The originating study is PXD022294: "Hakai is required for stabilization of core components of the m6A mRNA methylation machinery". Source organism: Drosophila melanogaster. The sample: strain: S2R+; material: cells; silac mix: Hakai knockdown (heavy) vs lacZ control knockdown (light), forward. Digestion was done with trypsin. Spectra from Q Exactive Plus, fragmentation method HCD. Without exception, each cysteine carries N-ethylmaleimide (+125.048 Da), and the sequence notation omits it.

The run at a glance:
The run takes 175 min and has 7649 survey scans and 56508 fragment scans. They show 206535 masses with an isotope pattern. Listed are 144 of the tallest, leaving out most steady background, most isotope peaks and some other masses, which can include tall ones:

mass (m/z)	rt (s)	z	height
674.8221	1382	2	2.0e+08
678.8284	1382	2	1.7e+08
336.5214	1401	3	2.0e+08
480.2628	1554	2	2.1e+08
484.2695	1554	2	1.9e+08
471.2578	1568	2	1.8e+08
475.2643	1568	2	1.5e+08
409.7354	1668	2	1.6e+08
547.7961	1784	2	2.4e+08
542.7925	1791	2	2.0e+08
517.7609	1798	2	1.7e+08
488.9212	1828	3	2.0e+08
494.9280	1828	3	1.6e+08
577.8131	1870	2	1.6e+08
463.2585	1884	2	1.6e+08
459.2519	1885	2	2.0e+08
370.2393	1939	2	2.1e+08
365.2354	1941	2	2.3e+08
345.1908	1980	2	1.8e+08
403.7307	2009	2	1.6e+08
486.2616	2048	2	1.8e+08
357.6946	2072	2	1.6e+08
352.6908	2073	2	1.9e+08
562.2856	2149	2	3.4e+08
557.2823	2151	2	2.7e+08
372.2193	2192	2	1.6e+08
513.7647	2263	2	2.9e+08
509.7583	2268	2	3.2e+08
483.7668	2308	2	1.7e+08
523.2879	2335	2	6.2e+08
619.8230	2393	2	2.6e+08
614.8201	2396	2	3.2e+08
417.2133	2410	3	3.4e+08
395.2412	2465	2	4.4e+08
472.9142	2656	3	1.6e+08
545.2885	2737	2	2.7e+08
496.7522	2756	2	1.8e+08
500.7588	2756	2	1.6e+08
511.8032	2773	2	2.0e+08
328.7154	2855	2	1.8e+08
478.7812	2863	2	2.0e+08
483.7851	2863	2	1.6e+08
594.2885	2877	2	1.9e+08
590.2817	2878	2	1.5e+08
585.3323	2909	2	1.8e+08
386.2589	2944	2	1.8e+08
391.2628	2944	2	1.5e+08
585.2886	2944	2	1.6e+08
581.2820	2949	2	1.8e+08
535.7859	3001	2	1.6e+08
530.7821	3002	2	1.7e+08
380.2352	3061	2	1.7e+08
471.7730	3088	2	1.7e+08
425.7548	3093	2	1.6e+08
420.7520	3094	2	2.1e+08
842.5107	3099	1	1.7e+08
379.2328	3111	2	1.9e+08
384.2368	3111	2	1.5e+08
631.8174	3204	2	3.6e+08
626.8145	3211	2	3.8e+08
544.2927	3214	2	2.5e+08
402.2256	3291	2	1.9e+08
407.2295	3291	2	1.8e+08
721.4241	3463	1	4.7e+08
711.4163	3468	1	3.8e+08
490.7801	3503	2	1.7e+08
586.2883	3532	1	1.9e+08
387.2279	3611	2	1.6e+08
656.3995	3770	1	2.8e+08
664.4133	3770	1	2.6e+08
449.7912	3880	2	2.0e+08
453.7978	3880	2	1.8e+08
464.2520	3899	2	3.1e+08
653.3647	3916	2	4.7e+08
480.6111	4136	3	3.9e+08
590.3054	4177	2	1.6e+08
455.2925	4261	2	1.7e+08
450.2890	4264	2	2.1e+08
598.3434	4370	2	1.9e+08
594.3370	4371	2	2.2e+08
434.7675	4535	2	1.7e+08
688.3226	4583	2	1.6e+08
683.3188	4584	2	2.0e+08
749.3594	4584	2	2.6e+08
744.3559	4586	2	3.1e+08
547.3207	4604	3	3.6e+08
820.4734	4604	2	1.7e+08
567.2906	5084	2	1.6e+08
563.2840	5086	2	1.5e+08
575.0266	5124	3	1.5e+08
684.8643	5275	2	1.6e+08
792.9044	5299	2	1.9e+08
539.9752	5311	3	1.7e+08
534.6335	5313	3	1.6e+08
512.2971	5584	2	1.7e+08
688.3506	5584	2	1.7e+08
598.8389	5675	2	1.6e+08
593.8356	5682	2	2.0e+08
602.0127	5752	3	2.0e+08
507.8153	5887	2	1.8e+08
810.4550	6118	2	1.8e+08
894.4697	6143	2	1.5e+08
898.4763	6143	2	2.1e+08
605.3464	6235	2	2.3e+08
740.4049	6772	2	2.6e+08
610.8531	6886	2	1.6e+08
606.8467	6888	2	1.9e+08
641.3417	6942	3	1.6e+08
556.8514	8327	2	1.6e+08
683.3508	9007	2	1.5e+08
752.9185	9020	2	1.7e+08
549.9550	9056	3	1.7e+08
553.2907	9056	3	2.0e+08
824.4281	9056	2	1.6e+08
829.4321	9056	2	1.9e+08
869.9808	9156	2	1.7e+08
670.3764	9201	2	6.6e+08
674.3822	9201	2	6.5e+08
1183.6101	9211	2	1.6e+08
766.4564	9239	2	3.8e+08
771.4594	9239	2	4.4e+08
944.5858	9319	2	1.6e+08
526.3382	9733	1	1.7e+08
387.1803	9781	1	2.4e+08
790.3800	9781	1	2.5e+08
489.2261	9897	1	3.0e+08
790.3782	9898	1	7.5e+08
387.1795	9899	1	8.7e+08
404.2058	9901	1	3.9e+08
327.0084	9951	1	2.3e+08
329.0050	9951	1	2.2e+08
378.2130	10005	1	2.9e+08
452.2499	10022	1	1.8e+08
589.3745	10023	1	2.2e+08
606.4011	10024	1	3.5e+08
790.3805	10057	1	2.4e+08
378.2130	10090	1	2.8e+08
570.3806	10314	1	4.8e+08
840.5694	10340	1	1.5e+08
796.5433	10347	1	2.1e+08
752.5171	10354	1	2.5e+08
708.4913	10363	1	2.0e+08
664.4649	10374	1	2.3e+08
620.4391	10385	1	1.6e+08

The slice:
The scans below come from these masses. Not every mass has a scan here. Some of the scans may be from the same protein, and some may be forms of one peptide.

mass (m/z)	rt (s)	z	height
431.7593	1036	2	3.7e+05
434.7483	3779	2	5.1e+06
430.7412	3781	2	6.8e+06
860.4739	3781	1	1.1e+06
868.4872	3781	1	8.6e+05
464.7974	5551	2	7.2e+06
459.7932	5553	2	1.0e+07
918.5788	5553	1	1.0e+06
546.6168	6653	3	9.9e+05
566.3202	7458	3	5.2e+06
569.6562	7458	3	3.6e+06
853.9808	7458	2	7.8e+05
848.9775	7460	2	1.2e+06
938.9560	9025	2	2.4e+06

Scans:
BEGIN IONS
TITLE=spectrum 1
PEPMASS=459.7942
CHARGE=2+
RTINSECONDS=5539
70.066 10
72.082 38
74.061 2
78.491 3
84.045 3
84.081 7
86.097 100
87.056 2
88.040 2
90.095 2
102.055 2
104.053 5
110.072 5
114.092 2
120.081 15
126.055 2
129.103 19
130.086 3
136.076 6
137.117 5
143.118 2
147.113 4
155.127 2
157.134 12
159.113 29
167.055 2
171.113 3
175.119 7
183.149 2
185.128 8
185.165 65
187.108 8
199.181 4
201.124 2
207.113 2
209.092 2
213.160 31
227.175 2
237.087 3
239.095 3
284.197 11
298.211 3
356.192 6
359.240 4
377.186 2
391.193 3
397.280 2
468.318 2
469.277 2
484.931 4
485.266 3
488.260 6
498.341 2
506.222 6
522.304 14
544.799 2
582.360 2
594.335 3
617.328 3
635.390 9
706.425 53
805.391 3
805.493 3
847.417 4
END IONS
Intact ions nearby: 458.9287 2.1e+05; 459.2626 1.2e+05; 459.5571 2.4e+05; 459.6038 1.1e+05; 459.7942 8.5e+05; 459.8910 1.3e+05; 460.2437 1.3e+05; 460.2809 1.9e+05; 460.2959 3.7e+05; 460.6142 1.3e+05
Ranked matches:
- LVALYALR, 0.99
From: Vacuolar protein sorting-associated protein 45 (Vps45, Q9VHB5)
Explained peaks:
- y1, 175.119
- y3, 359.240
- y4, 522.304
- y5, 635.390
- y6, 706.425
- y7, 805.493
- b2, 213.160
- b3, 284.197
- b4, 397.280
- a2, 185.165
- int. VA-CO, 143.118
- int. AL-CO, 157.134
- int. VA, 171.113
- int. AL, 185.128
- immonium V, 72.082
- immonium L/I, 86.097
- immonium Y, 136.076

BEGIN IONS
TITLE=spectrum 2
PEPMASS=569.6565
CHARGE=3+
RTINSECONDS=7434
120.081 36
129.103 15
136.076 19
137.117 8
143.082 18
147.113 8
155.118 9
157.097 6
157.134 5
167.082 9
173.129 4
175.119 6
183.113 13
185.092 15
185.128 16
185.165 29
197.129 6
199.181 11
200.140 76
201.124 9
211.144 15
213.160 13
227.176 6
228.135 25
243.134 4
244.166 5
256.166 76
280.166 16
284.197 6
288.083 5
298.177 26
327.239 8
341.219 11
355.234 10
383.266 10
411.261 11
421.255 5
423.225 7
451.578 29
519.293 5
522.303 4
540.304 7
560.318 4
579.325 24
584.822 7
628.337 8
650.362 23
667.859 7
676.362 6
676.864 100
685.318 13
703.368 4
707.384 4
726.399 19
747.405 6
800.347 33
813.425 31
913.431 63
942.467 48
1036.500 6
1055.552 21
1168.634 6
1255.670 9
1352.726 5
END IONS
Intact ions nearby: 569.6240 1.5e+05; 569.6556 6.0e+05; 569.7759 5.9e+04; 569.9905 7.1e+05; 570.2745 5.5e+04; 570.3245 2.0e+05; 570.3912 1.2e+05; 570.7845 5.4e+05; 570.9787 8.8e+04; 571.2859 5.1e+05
Ranked matches:
- AAIVPSLIEYAGTHVR(+10), 0.99
From: Vacuolar protein sorting-associated protein 45 (Vps45, Q9VHB5)
Explained peaks:
- y1, 185.128
- y2, 284.197
- y3, 421.255
- y4, 522.303
- y5, 579.325
- y6, 650.362
- y7, 813.425
- y8, 942.467
- y9, 1055.552
- y10, 1168.634
- y10(2+), 584.822
- y11, 1255.670
- y11(2+), 628.337
- y12, 1352.726
- y12(2+), 676.864
- y13(2+), 726.399
- b2, 143.082
- b3, 256.166
- b4, 355.234
- y12-H2O(2+), 667.859
- a4, 327.239
- int. PS-CO, 157.097
- int. PS-H2O, 167.082
- int. SL-CO, 173.129
- int. SL-H2O, 183.113
- int. PS, 185.092
- int. IV-CO, 185.165
- int. VP, 197.129
- int. LI-CO, 199.181
- int. SL, 201.124
- int. IV, 213.160
- int. LI, 227.176
- int. IE, 243.134
- int. PSL-H2O, 280.166
- int. PSL, 298.177
- int. PSLI, 411.261
- int. PSLIE, 540.304
- int. PSLIEY, 703.368
- immonium Y, 136.076

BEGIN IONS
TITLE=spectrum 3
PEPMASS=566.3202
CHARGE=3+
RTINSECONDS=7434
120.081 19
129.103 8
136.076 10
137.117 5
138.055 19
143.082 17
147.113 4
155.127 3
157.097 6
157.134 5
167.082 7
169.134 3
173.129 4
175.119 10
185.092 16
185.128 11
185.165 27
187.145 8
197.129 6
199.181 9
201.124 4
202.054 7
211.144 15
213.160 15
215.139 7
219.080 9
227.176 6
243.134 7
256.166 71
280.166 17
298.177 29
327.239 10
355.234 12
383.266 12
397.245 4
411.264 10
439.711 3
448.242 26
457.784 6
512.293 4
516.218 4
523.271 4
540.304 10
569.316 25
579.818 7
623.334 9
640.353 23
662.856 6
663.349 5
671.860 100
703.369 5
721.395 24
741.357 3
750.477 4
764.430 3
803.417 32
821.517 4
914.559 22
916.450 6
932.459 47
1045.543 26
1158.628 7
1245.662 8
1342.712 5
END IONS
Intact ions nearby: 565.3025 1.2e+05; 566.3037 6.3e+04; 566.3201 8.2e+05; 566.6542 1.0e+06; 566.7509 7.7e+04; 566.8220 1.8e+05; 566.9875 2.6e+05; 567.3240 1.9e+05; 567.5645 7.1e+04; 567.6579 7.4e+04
Compared with scan 2, the neutral mass is about 10.01 Da lighter. Shared peaks include that scan's b2, b3 and b4. Shifted by that mass: scan 2's y1 to 175.119, y4 to 512.293, y5 to 569.316, y6 to 640.353, y7 to 803.417.
Ranked matches:
- AAIVPSLIEYAGTHVR, 0.99
From: Vacuolar protein sorting-associated protein 45 (Vps45, Q9VHB5)
Explained peaks:
- y1, 175.119
- y4, 512.293
- y5, 569.316
- y6, 640.353
- y7, 803.417
- y8, 932.459
- y9, 1045.543
- y9(2+), 523.271
- y10, 1158.628
- y10(2+), 579.818
- y11, 1245.662
- y11(2+), 623.334
- y12, 1342.712
- y12(2+), 671.860
- y13(2+), 721.395
- b2, 143.082
- b3, 256.166
- b4, 355.234
- y12-H2O(2+), 662.856
- y12-NH3(2+), 663.349
- a4, 327.239
- int. PS-CO, 157.097
- int. AI-CO, 157.134
- int. PS-H2O, 167.082
- int. VP-CO, 169.134
- int. SL-CO, 173.129
- int. PS, 185.092
- int. AI, 185.128
- int. IV-CO, 185.165
- int. VP, 197.129
- int. LI-CO, 199.181
- int. SL, 201.124
- int. IV, 213.160
- int. IE-CO, 215.139
- int. LI, 227.176
- int. IE, 243.134
- int. PSL-H2O, 280.166
- int. PSL, 298.177
- int. IVPS, 397.245
- int. PSLI, 411.264
- int. PSLIE, 540.304
- int. PSLIEY, 703.369
- immonium Y, 136.076

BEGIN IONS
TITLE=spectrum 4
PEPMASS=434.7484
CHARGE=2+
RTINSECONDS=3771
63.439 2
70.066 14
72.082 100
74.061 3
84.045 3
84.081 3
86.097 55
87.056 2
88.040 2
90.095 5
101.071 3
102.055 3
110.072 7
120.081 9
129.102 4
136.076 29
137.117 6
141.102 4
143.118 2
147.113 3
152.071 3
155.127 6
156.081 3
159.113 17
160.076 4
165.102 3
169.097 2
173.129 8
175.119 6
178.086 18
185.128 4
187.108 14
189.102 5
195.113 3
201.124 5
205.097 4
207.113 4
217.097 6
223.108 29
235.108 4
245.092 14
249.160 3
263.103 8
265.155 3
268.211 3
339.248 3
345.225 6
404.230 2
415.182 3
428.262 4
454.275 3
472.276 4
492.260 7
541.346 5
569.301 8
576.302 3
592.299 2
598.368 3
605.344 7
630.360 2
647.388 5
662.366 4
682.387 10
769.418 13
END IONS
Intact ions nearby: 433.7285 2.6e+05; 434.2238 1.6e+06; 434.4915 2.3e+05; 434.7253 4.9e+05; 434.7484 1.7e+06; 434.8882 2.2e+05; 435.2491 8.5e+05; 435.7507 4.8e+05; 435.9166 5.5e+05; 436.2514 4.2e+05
Ranked matches:
- VSIDDALK(+8), 0.98
From: Vacuolar protein sorting-associated protein 45 (Vps45, Q9VHB5)
Explained peaks:
- y1, 155.127
- y2, 268.211
- y3, 339.248
- y4, 454.275
- y5, 569.301
- y6, 682.387
- y7, 769.418
- b2, 187.108
- y1-H2O, 137.117
- b2-H2O, 169.097
- a2, 159.113
- int. SI-CO, 173.129
- int. AL, 185.128
- int. SI, 201.124
- int. IDDA, 415.182
- immonium V, 72.082
- immonium L/I, 86.097
- immonium D, 88.040

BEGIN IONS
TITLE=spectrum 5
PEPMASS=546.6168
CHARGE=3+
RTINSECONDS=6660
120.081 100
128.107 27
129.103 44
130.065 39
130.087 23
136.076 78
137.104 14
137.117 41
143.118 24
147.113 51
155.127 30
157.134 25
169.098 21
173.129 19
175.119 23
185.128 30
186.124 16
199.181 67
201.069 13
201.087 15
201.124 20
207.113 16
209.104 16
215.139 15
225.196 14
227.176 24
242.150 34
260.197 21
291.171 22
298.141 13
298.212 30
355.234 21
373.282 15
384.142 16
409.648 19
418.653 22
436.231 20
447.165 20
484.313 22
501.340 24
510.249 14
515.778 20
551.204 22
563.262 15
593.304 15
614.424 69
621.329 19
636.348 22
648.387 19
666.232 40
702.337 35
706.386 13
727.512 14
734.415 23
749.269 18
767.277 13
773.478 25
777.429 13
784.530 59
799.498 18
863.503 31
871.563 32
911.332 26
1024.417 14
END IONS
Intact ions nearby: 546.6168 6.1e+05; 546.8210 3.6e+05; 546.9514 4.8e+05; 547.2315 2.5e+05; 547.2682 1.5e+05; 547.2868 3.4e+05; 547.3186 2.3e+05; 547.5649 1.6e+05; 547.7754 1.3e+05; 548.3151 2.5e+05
Ranked matches:
- HANCDTSGLLQIIK, 0.99
From: Vacuolar protein sorting-associated protein 45 (Vps45, Q9VHB5)
Explained peaks:
- y1, 147.113
- y2, 260.197
- y3, 373.282
- y4, 501.340
- y5, 614.424
- y6, 727.512
- y7, 784.530
- y8, 871.563
- b2, 209.104
- b4, 551.204
- b5, 666.232
- b6, 767.277
- b6(2+), 384.142
- b8, 911.332
- b9, 1024.417
- y1-H2O, 129.103
- y1-NH3, 130.087
- y4-NH3, 484.313
- b6-H2O, 749.269
- b7-H2O(2+), 418.653
- b8-H2O(2+), 447.165
- int. LLQ, 355.234

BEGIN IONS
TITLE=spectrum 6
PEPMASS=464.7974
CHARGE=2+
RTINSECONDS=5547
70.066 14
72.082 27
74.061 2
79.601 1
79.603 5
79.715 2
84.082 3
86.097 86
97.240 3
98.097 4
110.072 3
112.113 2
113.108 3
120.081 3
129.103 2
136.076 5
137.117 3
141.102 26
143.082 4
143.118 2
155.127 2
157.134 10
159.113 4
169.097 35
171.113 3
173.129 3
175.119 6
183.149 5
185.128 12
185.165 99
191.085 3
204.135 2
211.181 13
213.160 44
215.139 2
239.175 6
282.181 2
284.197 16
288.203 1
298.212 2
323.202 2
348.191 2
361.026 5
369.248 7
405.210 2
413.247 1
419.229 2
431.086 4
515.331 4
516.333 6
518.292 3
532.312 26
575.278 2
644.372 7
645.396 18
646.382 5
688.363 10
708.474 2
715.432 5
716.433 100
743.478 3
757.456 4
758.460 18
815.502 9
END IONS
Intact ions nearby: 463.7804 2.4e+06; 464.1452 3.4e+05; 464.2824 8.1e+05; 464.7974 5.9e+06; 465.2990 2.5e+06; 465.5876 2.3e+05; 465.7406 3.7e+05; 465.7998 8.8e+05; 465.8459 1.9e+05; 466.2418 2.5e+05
Compared with scan 1, this peptide measures about 10.01 Da heavier. Shared peaks include that scan's b2 and b3. Shifted by that mass: scan 1's y1 to 185.128, y3 to 369.248, y4 to 532.312, y5 to 645.396, y6 to 716.433.
Ranked matches:
- LVALYALR(+10), 0.99
From: Vacuolar protein sorting-associated protein 45 (Vps45, Q9VHB5)
Explained peaks:
- y1, 185.128
- y2, 298.212
- y3, 369.248
- y4, 532.312
- y5, 645.396
- y5(2+), 323.202
- y6, 716.433
- y7, 815.502
- b2, 213.160
- b3, 284.197
- a2, 185.165
- int. VA-CO, 143.118
- int. VA, 171.113
- int. ALY, 348.191
- int. ALYA, 419.229
- immonium V, 72.082
- immonium L/I, 86.097
- immonium Y, 136.076

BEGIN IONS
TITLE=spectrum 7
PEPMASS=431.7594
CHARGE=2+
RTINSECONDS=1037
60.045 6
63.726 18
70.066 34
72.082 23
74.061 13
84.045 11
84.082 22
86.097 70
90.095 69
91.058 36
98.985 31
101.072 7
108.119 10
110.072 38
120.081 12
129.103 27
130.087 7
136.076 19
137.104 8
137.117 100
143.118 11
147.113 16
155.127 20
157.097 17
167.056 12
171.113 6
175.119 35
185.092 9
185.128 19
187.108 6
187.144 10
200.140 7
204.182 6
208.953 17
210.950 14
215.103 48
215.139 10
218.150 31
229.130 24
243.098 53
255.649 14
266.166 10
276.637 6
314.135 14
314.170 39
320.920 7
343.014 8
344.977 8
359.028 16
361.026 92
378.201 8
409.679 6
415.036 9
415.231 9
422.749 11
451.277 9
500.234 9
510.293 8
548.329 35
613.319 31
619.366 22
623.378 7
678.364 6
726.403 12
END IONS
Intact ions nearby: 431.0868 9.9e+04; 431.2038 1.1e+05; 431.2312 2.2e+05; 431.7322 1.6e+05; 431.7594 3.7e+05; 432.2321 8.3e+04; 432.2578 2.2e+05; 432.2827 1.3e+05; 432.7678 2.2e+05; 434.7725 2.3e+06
Ranked matches:
- K(+8)LIADER(+10), 0.85
From: Vacuolar protein sorting-associated protein 45 (Vps45, Q9VHB5)
Explained peaks:
- y1, 185.128
- y2, 314.170
- y4, 500.234
- y5, 613.319
- y6, 726.403
- immonium E-H2O, 84.045
- immonium L/I, 86.097

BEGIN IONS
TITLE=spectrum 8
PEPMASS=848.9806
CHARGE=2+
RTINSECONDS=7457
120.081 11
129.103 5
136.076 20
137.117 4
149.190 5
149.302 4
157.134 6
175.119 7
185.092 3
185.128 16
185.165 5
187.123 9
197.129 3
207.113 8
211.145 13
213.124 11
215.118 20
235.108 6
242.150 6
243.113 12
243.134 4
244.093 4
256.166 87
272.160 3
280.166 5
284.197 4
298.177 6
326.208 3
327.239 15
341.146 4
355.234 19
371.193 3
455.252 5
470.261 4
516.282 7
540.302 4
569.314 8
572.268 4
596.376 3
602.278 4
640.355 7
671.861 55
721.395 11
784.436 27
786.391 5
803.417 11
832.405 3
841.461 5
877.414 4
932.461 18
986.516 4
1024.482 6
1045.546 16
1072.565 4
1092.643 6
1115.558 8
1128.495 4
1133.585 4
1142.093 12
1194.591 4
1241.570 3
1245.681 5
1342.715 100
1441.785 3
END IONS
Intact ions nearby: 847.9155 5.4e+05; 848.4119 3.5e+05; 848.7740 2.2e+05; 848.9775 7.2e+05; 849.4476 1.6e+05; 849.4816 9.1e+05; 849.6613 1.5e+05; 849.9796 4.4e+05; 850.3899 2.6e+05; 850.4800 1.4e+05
The same neutral mass as scan 3, at another charge and at about the same time. Recurring here: scan 3's y5, y6, y7, y8, y9, y12, y12(2+) and y13(2+).
Ranked matches:
- AAIVPSLIEYAGTHVR, 0.90
From: Vacuolar protein sorting-associated protein 45 (Vps45, Q9VHB5)
Explained peaks:
- y1, 175.119
- y5, 569.314
- y6, 640.355
- y7, 803.417
- y8, 932.461
- y9, 1045.546
- y12, 1342.715
- y12(2+), 671.861
- y13, 1441.785
- y13(2+), 721.395
- b3, 256.166
- b4, 355.234
- y7-NH3, 786.391
- a4, 327.239
- int. AI-CO, 157.134
- int. PS, 185.092
- int. AI, 185.128
- int. VP, 197.129
- int. YA-CO, 207.113
- int. YA, 235.108
- int. IE, 243.134
- int. PSL-H2O, 280.166
- int. AIV, 284.197
- int. PSL, 298.177
- int. PSLIE, 540.302
- immonium Y, 136.076

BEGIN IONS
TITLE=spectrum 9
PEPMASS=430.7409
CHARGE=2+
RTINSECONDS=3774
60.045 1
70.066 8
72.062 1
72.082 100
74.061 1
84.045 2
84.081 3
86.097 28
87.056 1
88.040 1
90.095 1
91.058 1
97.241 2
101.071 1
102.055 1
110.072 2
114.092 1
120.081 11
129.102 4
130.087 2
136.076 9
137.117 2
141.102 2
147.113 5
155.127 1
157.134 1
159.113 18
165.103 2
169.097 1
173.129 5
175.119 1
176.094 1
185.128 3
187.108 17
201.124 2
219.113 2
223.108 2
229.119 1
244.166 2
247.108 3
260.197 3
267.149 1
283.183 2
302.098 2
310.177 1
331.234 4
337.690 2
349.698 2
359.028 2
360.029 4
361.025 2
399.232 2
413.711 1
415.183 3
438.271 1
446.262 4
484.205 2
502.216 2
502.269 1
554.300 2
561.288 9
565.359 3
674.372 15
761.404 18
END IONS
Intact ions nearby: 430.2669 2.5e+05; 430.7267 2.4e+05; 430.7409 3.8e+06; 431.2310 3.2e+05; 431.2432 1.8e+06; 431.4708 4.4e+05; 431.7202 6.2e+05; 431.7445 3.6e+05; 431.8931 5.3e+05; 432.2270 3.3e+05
Relative to scan 4, this peptide measures about 8.01 Da lighter. The peaks in common include scan 4's b2. Shifted by that mass: scan 4's y1 to 147.113, y2 to 260.197, y3 to 331.234, y4 to 446.262, y5 to 561.288.
Ranked matches:
- VSIDDALK, 0.99
From: Vacuolar protein sorting-associated protein 45 (Vps45, Q9VHB5)
Explained peaks:
- y1, 147.113
- y2, 260.197
- y3, 331.234
- y4, 446.262
- y5, 561.288
- y6, 674.372
- y6(2+), 337.690
- y7, 761.404
- b2, 187.108
- y1-H2O, 129.102
- y1-NH3, 130.087
- b2-H2O, 169.097
- a2, 159.113
- int. AL-CO, 157.134
- int. SI-CO, 173.129
- int. AL, 185.128
- int. SI, 201.124
- int. ID, 229.119
- int. DDA, 302.098
- int. IDDA, 415.183
- immonium S, 60.045
- immonium V, 72.082
- immonium K-NH3, 84.081
- immonium L/I, 86.097
- immonium D, 88.040

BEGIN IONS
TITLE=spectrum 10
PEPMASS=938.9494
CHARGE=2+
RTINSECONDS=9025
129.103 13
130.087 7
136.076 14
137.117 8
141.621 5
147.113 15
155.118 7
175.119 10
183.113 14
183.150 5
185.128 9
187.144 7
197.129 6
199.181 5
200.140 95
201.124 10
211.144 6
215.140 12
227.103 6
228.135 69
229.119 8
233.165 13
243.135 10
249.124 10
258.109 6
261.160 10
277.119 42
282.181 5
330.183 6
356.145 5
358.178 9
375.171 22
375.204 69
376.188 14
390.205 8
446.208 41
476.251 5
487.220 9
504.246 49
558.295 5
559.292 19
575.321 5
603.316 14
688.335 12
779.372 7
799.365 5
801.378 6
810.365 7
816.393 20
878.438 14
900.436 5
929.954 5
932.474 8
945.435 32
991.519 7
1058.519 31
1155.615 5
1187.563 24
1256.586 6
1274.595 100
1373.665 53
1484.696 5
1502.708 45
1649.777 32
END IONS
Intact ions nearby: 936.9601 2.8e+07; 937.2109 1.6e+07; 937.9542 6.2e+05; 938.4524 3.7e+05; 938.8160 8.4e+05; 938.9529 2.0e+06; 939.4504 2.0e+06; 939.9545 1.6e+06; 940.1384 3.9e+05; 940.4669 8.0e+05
Ranked matches:
- NLFEVSELEQEIACK, 0.90
From: Vacuolar protein sorting-associated protein 45 (Vps45, Q9VHB5)
Explained peaks:
- y1, 147.113
- y2, 375.171
- y3, 446.208
- y4, 559.292
- y5, 688.335
- y6, 816.393
- y7, 945.435
- y8, 1058.519
- y9, 1187.563
- y10, 1274.595
- y11, 1373.665
- y13, 1649.777
- b2, 228.135
- b3, 375.204
- b4, 504.246
- b5, 603.316
- b8, 932.474
- y1-H2O, 129.103
- y1-NH3, 130.087
- y6-NH3, 799.365
- y10-H2O, 1256.586
- y12-H2O, 1484.696
- b3-NH3, 358.178
- b4-NH3, 487.220
- b7-H2O, 801.378
- a2, 200.140
- a4, 476.251
- a5, 575.321
- precursor-H2O(2+), 929.954
- int. IA, 185.128
- int. EV-CO, 201.124
- int. EL-CO, 215.140
- int. EV, 229.119
- int. LF-CO, 233.165
- int. EL, 243.135
- int. FE-CO, 249.124
- int. EQ, 258.109
- int. LF, 261.160
- int. FE, 277.119
- int. FEV, 376.188
- int. LFE, 390.205

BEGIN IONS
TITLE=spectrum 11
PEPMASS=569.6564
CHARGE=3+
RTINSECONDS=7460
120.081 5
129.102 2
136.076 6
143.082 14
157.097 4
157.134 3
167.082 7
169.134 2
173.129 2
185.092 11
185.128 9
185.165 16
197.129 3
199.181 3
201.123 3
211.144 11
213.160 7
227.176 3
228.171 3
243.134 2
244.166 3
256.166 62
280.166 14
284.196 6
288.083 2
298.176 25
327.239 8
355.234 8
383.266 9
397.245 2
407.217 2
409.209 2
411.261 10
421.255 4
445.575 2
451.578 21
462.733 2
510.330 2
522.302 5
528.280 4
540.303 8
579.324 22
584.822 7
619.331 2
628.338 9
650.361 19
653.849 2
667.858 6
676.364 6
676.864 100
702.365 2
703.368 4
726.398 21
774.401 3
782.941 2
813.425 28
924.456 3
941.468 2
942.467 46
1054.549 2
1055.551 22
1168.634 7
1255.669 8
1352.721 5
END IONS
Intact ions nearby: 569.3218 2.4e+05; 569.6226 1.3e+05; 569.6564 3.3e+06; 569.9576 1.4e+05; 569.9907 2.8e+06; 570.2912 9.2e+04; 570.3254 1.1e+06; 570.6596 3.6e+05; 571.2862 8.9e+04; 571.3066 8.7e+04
Same precursor as scan 2 and at about the same time. Shared peaks include scan 2's y9, y10, y10(2+), y11, y11(2+), y12, y12(2+) and y13(2+).
Ranked matches:
- AAIVPSLIEYAGTHVR(+10), 0.99
From: Vacuolar protein sorting-associated protein 45 (Vps45, Q9VHB5)
Explained peaks:
- y1, 185.128
- y2, 284.196
- y3, 421.255
- y4, 522.302
- y5, 579.324
- y6, 650.361
- y7, 813.425
- y7(2+), 407.217
- y8, 942.467
- y9, 1055.551
- y9(2+), 528.280
- y10, 1168.634
- y10(2+), 584.822
- y11, 1255.669
- y11(2+), 628.338
- y12, 1352.721
- y12(2+), 676.864
- y13(2+), 726.398
- y14(2+), 782.941
- b2, 143.082
- b3, 256.166
- b4, 355.234
- y8-H2O, 924.456
- y8-H2O(2+), 462.733
- y11-H2O(2+), 619.331
- y12-H2O(2+), 667.858
- a3, 228.171
- a4, 327.239
- int. PS-CO, 157.097
- int. PS-H2O, 167.082
- int. VP-CO, 169.134
- int. SL-CO, 173.129
- int. PS, 185.092
- int. IV-CO, 185.165
- int. VP, 197.129
- int. LI-CO, 199.181
- int. SL, 201.123
- int. IV, 213.160
- int. LI, 227.176
- int. IE, 243.134
- int. PSL-H2O, 280.166
- int. PSL, 298.176
- int. IVPS, 397.245
- int. PSLI, 411.261
- int. PSLIE, 540.303
- int. PSLIEY, 703.368
- immonium Y, 136.076

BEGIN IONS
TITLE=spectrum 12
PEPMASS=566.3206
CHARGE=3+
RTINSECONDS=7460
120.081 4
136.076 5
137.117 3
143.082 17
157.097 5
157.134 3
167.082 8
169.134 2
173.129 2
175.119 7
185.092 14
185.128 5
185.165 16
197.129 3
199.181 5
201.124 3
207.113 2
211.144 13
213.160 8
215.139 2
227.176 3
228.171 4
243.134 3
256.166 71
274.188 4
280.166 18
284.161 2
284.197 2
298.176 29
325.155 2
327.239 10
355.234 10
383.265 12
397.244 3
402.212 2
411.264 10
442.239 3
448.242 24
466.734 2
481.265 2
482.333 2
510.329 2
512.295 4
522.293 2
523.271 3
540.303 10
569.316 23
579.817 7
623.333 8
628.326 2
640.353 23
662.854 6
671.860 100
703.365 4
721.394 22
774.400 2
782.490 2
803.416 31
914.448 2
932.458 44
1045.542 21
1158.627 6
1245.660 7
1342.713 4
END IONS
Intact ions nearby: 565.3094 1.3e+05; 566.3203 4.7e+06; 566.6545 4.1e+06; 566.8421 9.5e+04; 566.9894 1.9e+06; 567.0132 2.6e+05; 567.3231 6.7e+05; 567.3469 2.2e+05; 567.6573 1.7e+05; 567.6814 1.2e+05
The same precursor as scan 3 and at about the same time. Recurring here: that scan's y9(2+), y10, y10(2+), y11, y11(2+), y12, y12(2+) and y13(2+).
Ranked matches:
- AAIVPSLIEYAGTHVR, 0.99
From: Vacuolar protein sorting-associated protein 45 (Vps45, Q9VHB5)
Explained peaks:
- y1, 175.119
- y2, 274.188
- y4, 512.295
- y5, 569.316
- y6, 640.353
- y7, 803.416
- y7(2+), 402.212
- y8, 932.458
- y8(2+), 466.734
- y9, 1045.542
- y9(2+), 523.271
- y10, 1158.627
- y10(2+), 579.817
- y11, 1245.660
- y11(2+), 623.333
- y12, 1342.713
- y12(2+), 671.860
- y13(2+), 721.394
- y13(3+), 481.265
- b2, 143.082
- b3, 256.166
- b4, 355.234
- y8-H2O, 914.448
- y12-H2O(2+), 662.854
- a3, 228.171
- a4, 327.239
- int. PS-CO, 157.097
- int. AI-CO, 157.134
- int. PS-H2O, 167.082
- int. VP-CO, 169.134
- int. SL-CO, 173.129
- int. PS, 185.092
- int. AI, 185.128
- int. IV-CO, 185.165
- int. VP, 197.129
- int. LI-CO, 199.181
- int. SL, 201.124
- int. IV, 213.160
- int. IE-CO, 215.139
- int. LI, 227.176
- int. IE, 243.134
- int. PSL-H2O, 280.166
- int. VPS, 284.161
- int. AIV, 284.197
- int. PSL, 298.176
- int. IVPS, 397.244
- int. PSLI, 411.264
- int. PSLIE, 540.303
- int. PSLIEY, 703.365
- immonium Y, 136.076

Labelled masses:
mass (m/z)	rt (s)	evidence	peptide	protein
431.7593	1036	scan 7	K(+8)LIADER(+10)	Vps45
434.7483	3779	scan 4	VSIDDALK(+8)	Vps45
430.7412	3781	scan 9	VSIDDALK	Vps45
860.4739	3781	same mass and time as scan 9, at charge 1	VSIDDALK	Vps45
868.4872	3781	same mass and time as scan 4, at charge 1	VSIDDALK(+8)	Vps45
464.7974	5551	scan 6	LVALYALR(+10)	Vps45
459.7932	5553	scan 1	LVALYALR	Vps45
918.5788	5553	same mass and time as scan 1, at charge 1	LVALYALR	Vps45
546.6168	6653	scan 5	HANCDTSGLLQIIK	Vps45
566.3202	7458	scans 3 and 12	AAIVPSLIEYAGTHVR	Vps45
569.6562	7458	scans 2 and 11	AAIVPSLIEYAGTHVR(+10)	Vps45
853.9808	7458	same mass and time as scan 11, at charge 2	AAIVPSLIEYAGTHVR(+10)	Vps45
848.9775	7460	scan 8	AAIVPSLIEYAGTHVR	Vps45
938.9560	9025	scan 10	NLFEVSELEQEIACK	Vps45

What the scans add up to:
- Scans 1, 2, 3, 4, 5, 6, 7, 8, 9, 10, 11 and 12: 6 peptides of Vacuolar protein sorting-associated protein 45 (Vps45, Q9VHB5). These scans cover residues 349-363, 375-397, 401-414 and 420-435 of its 574 residues.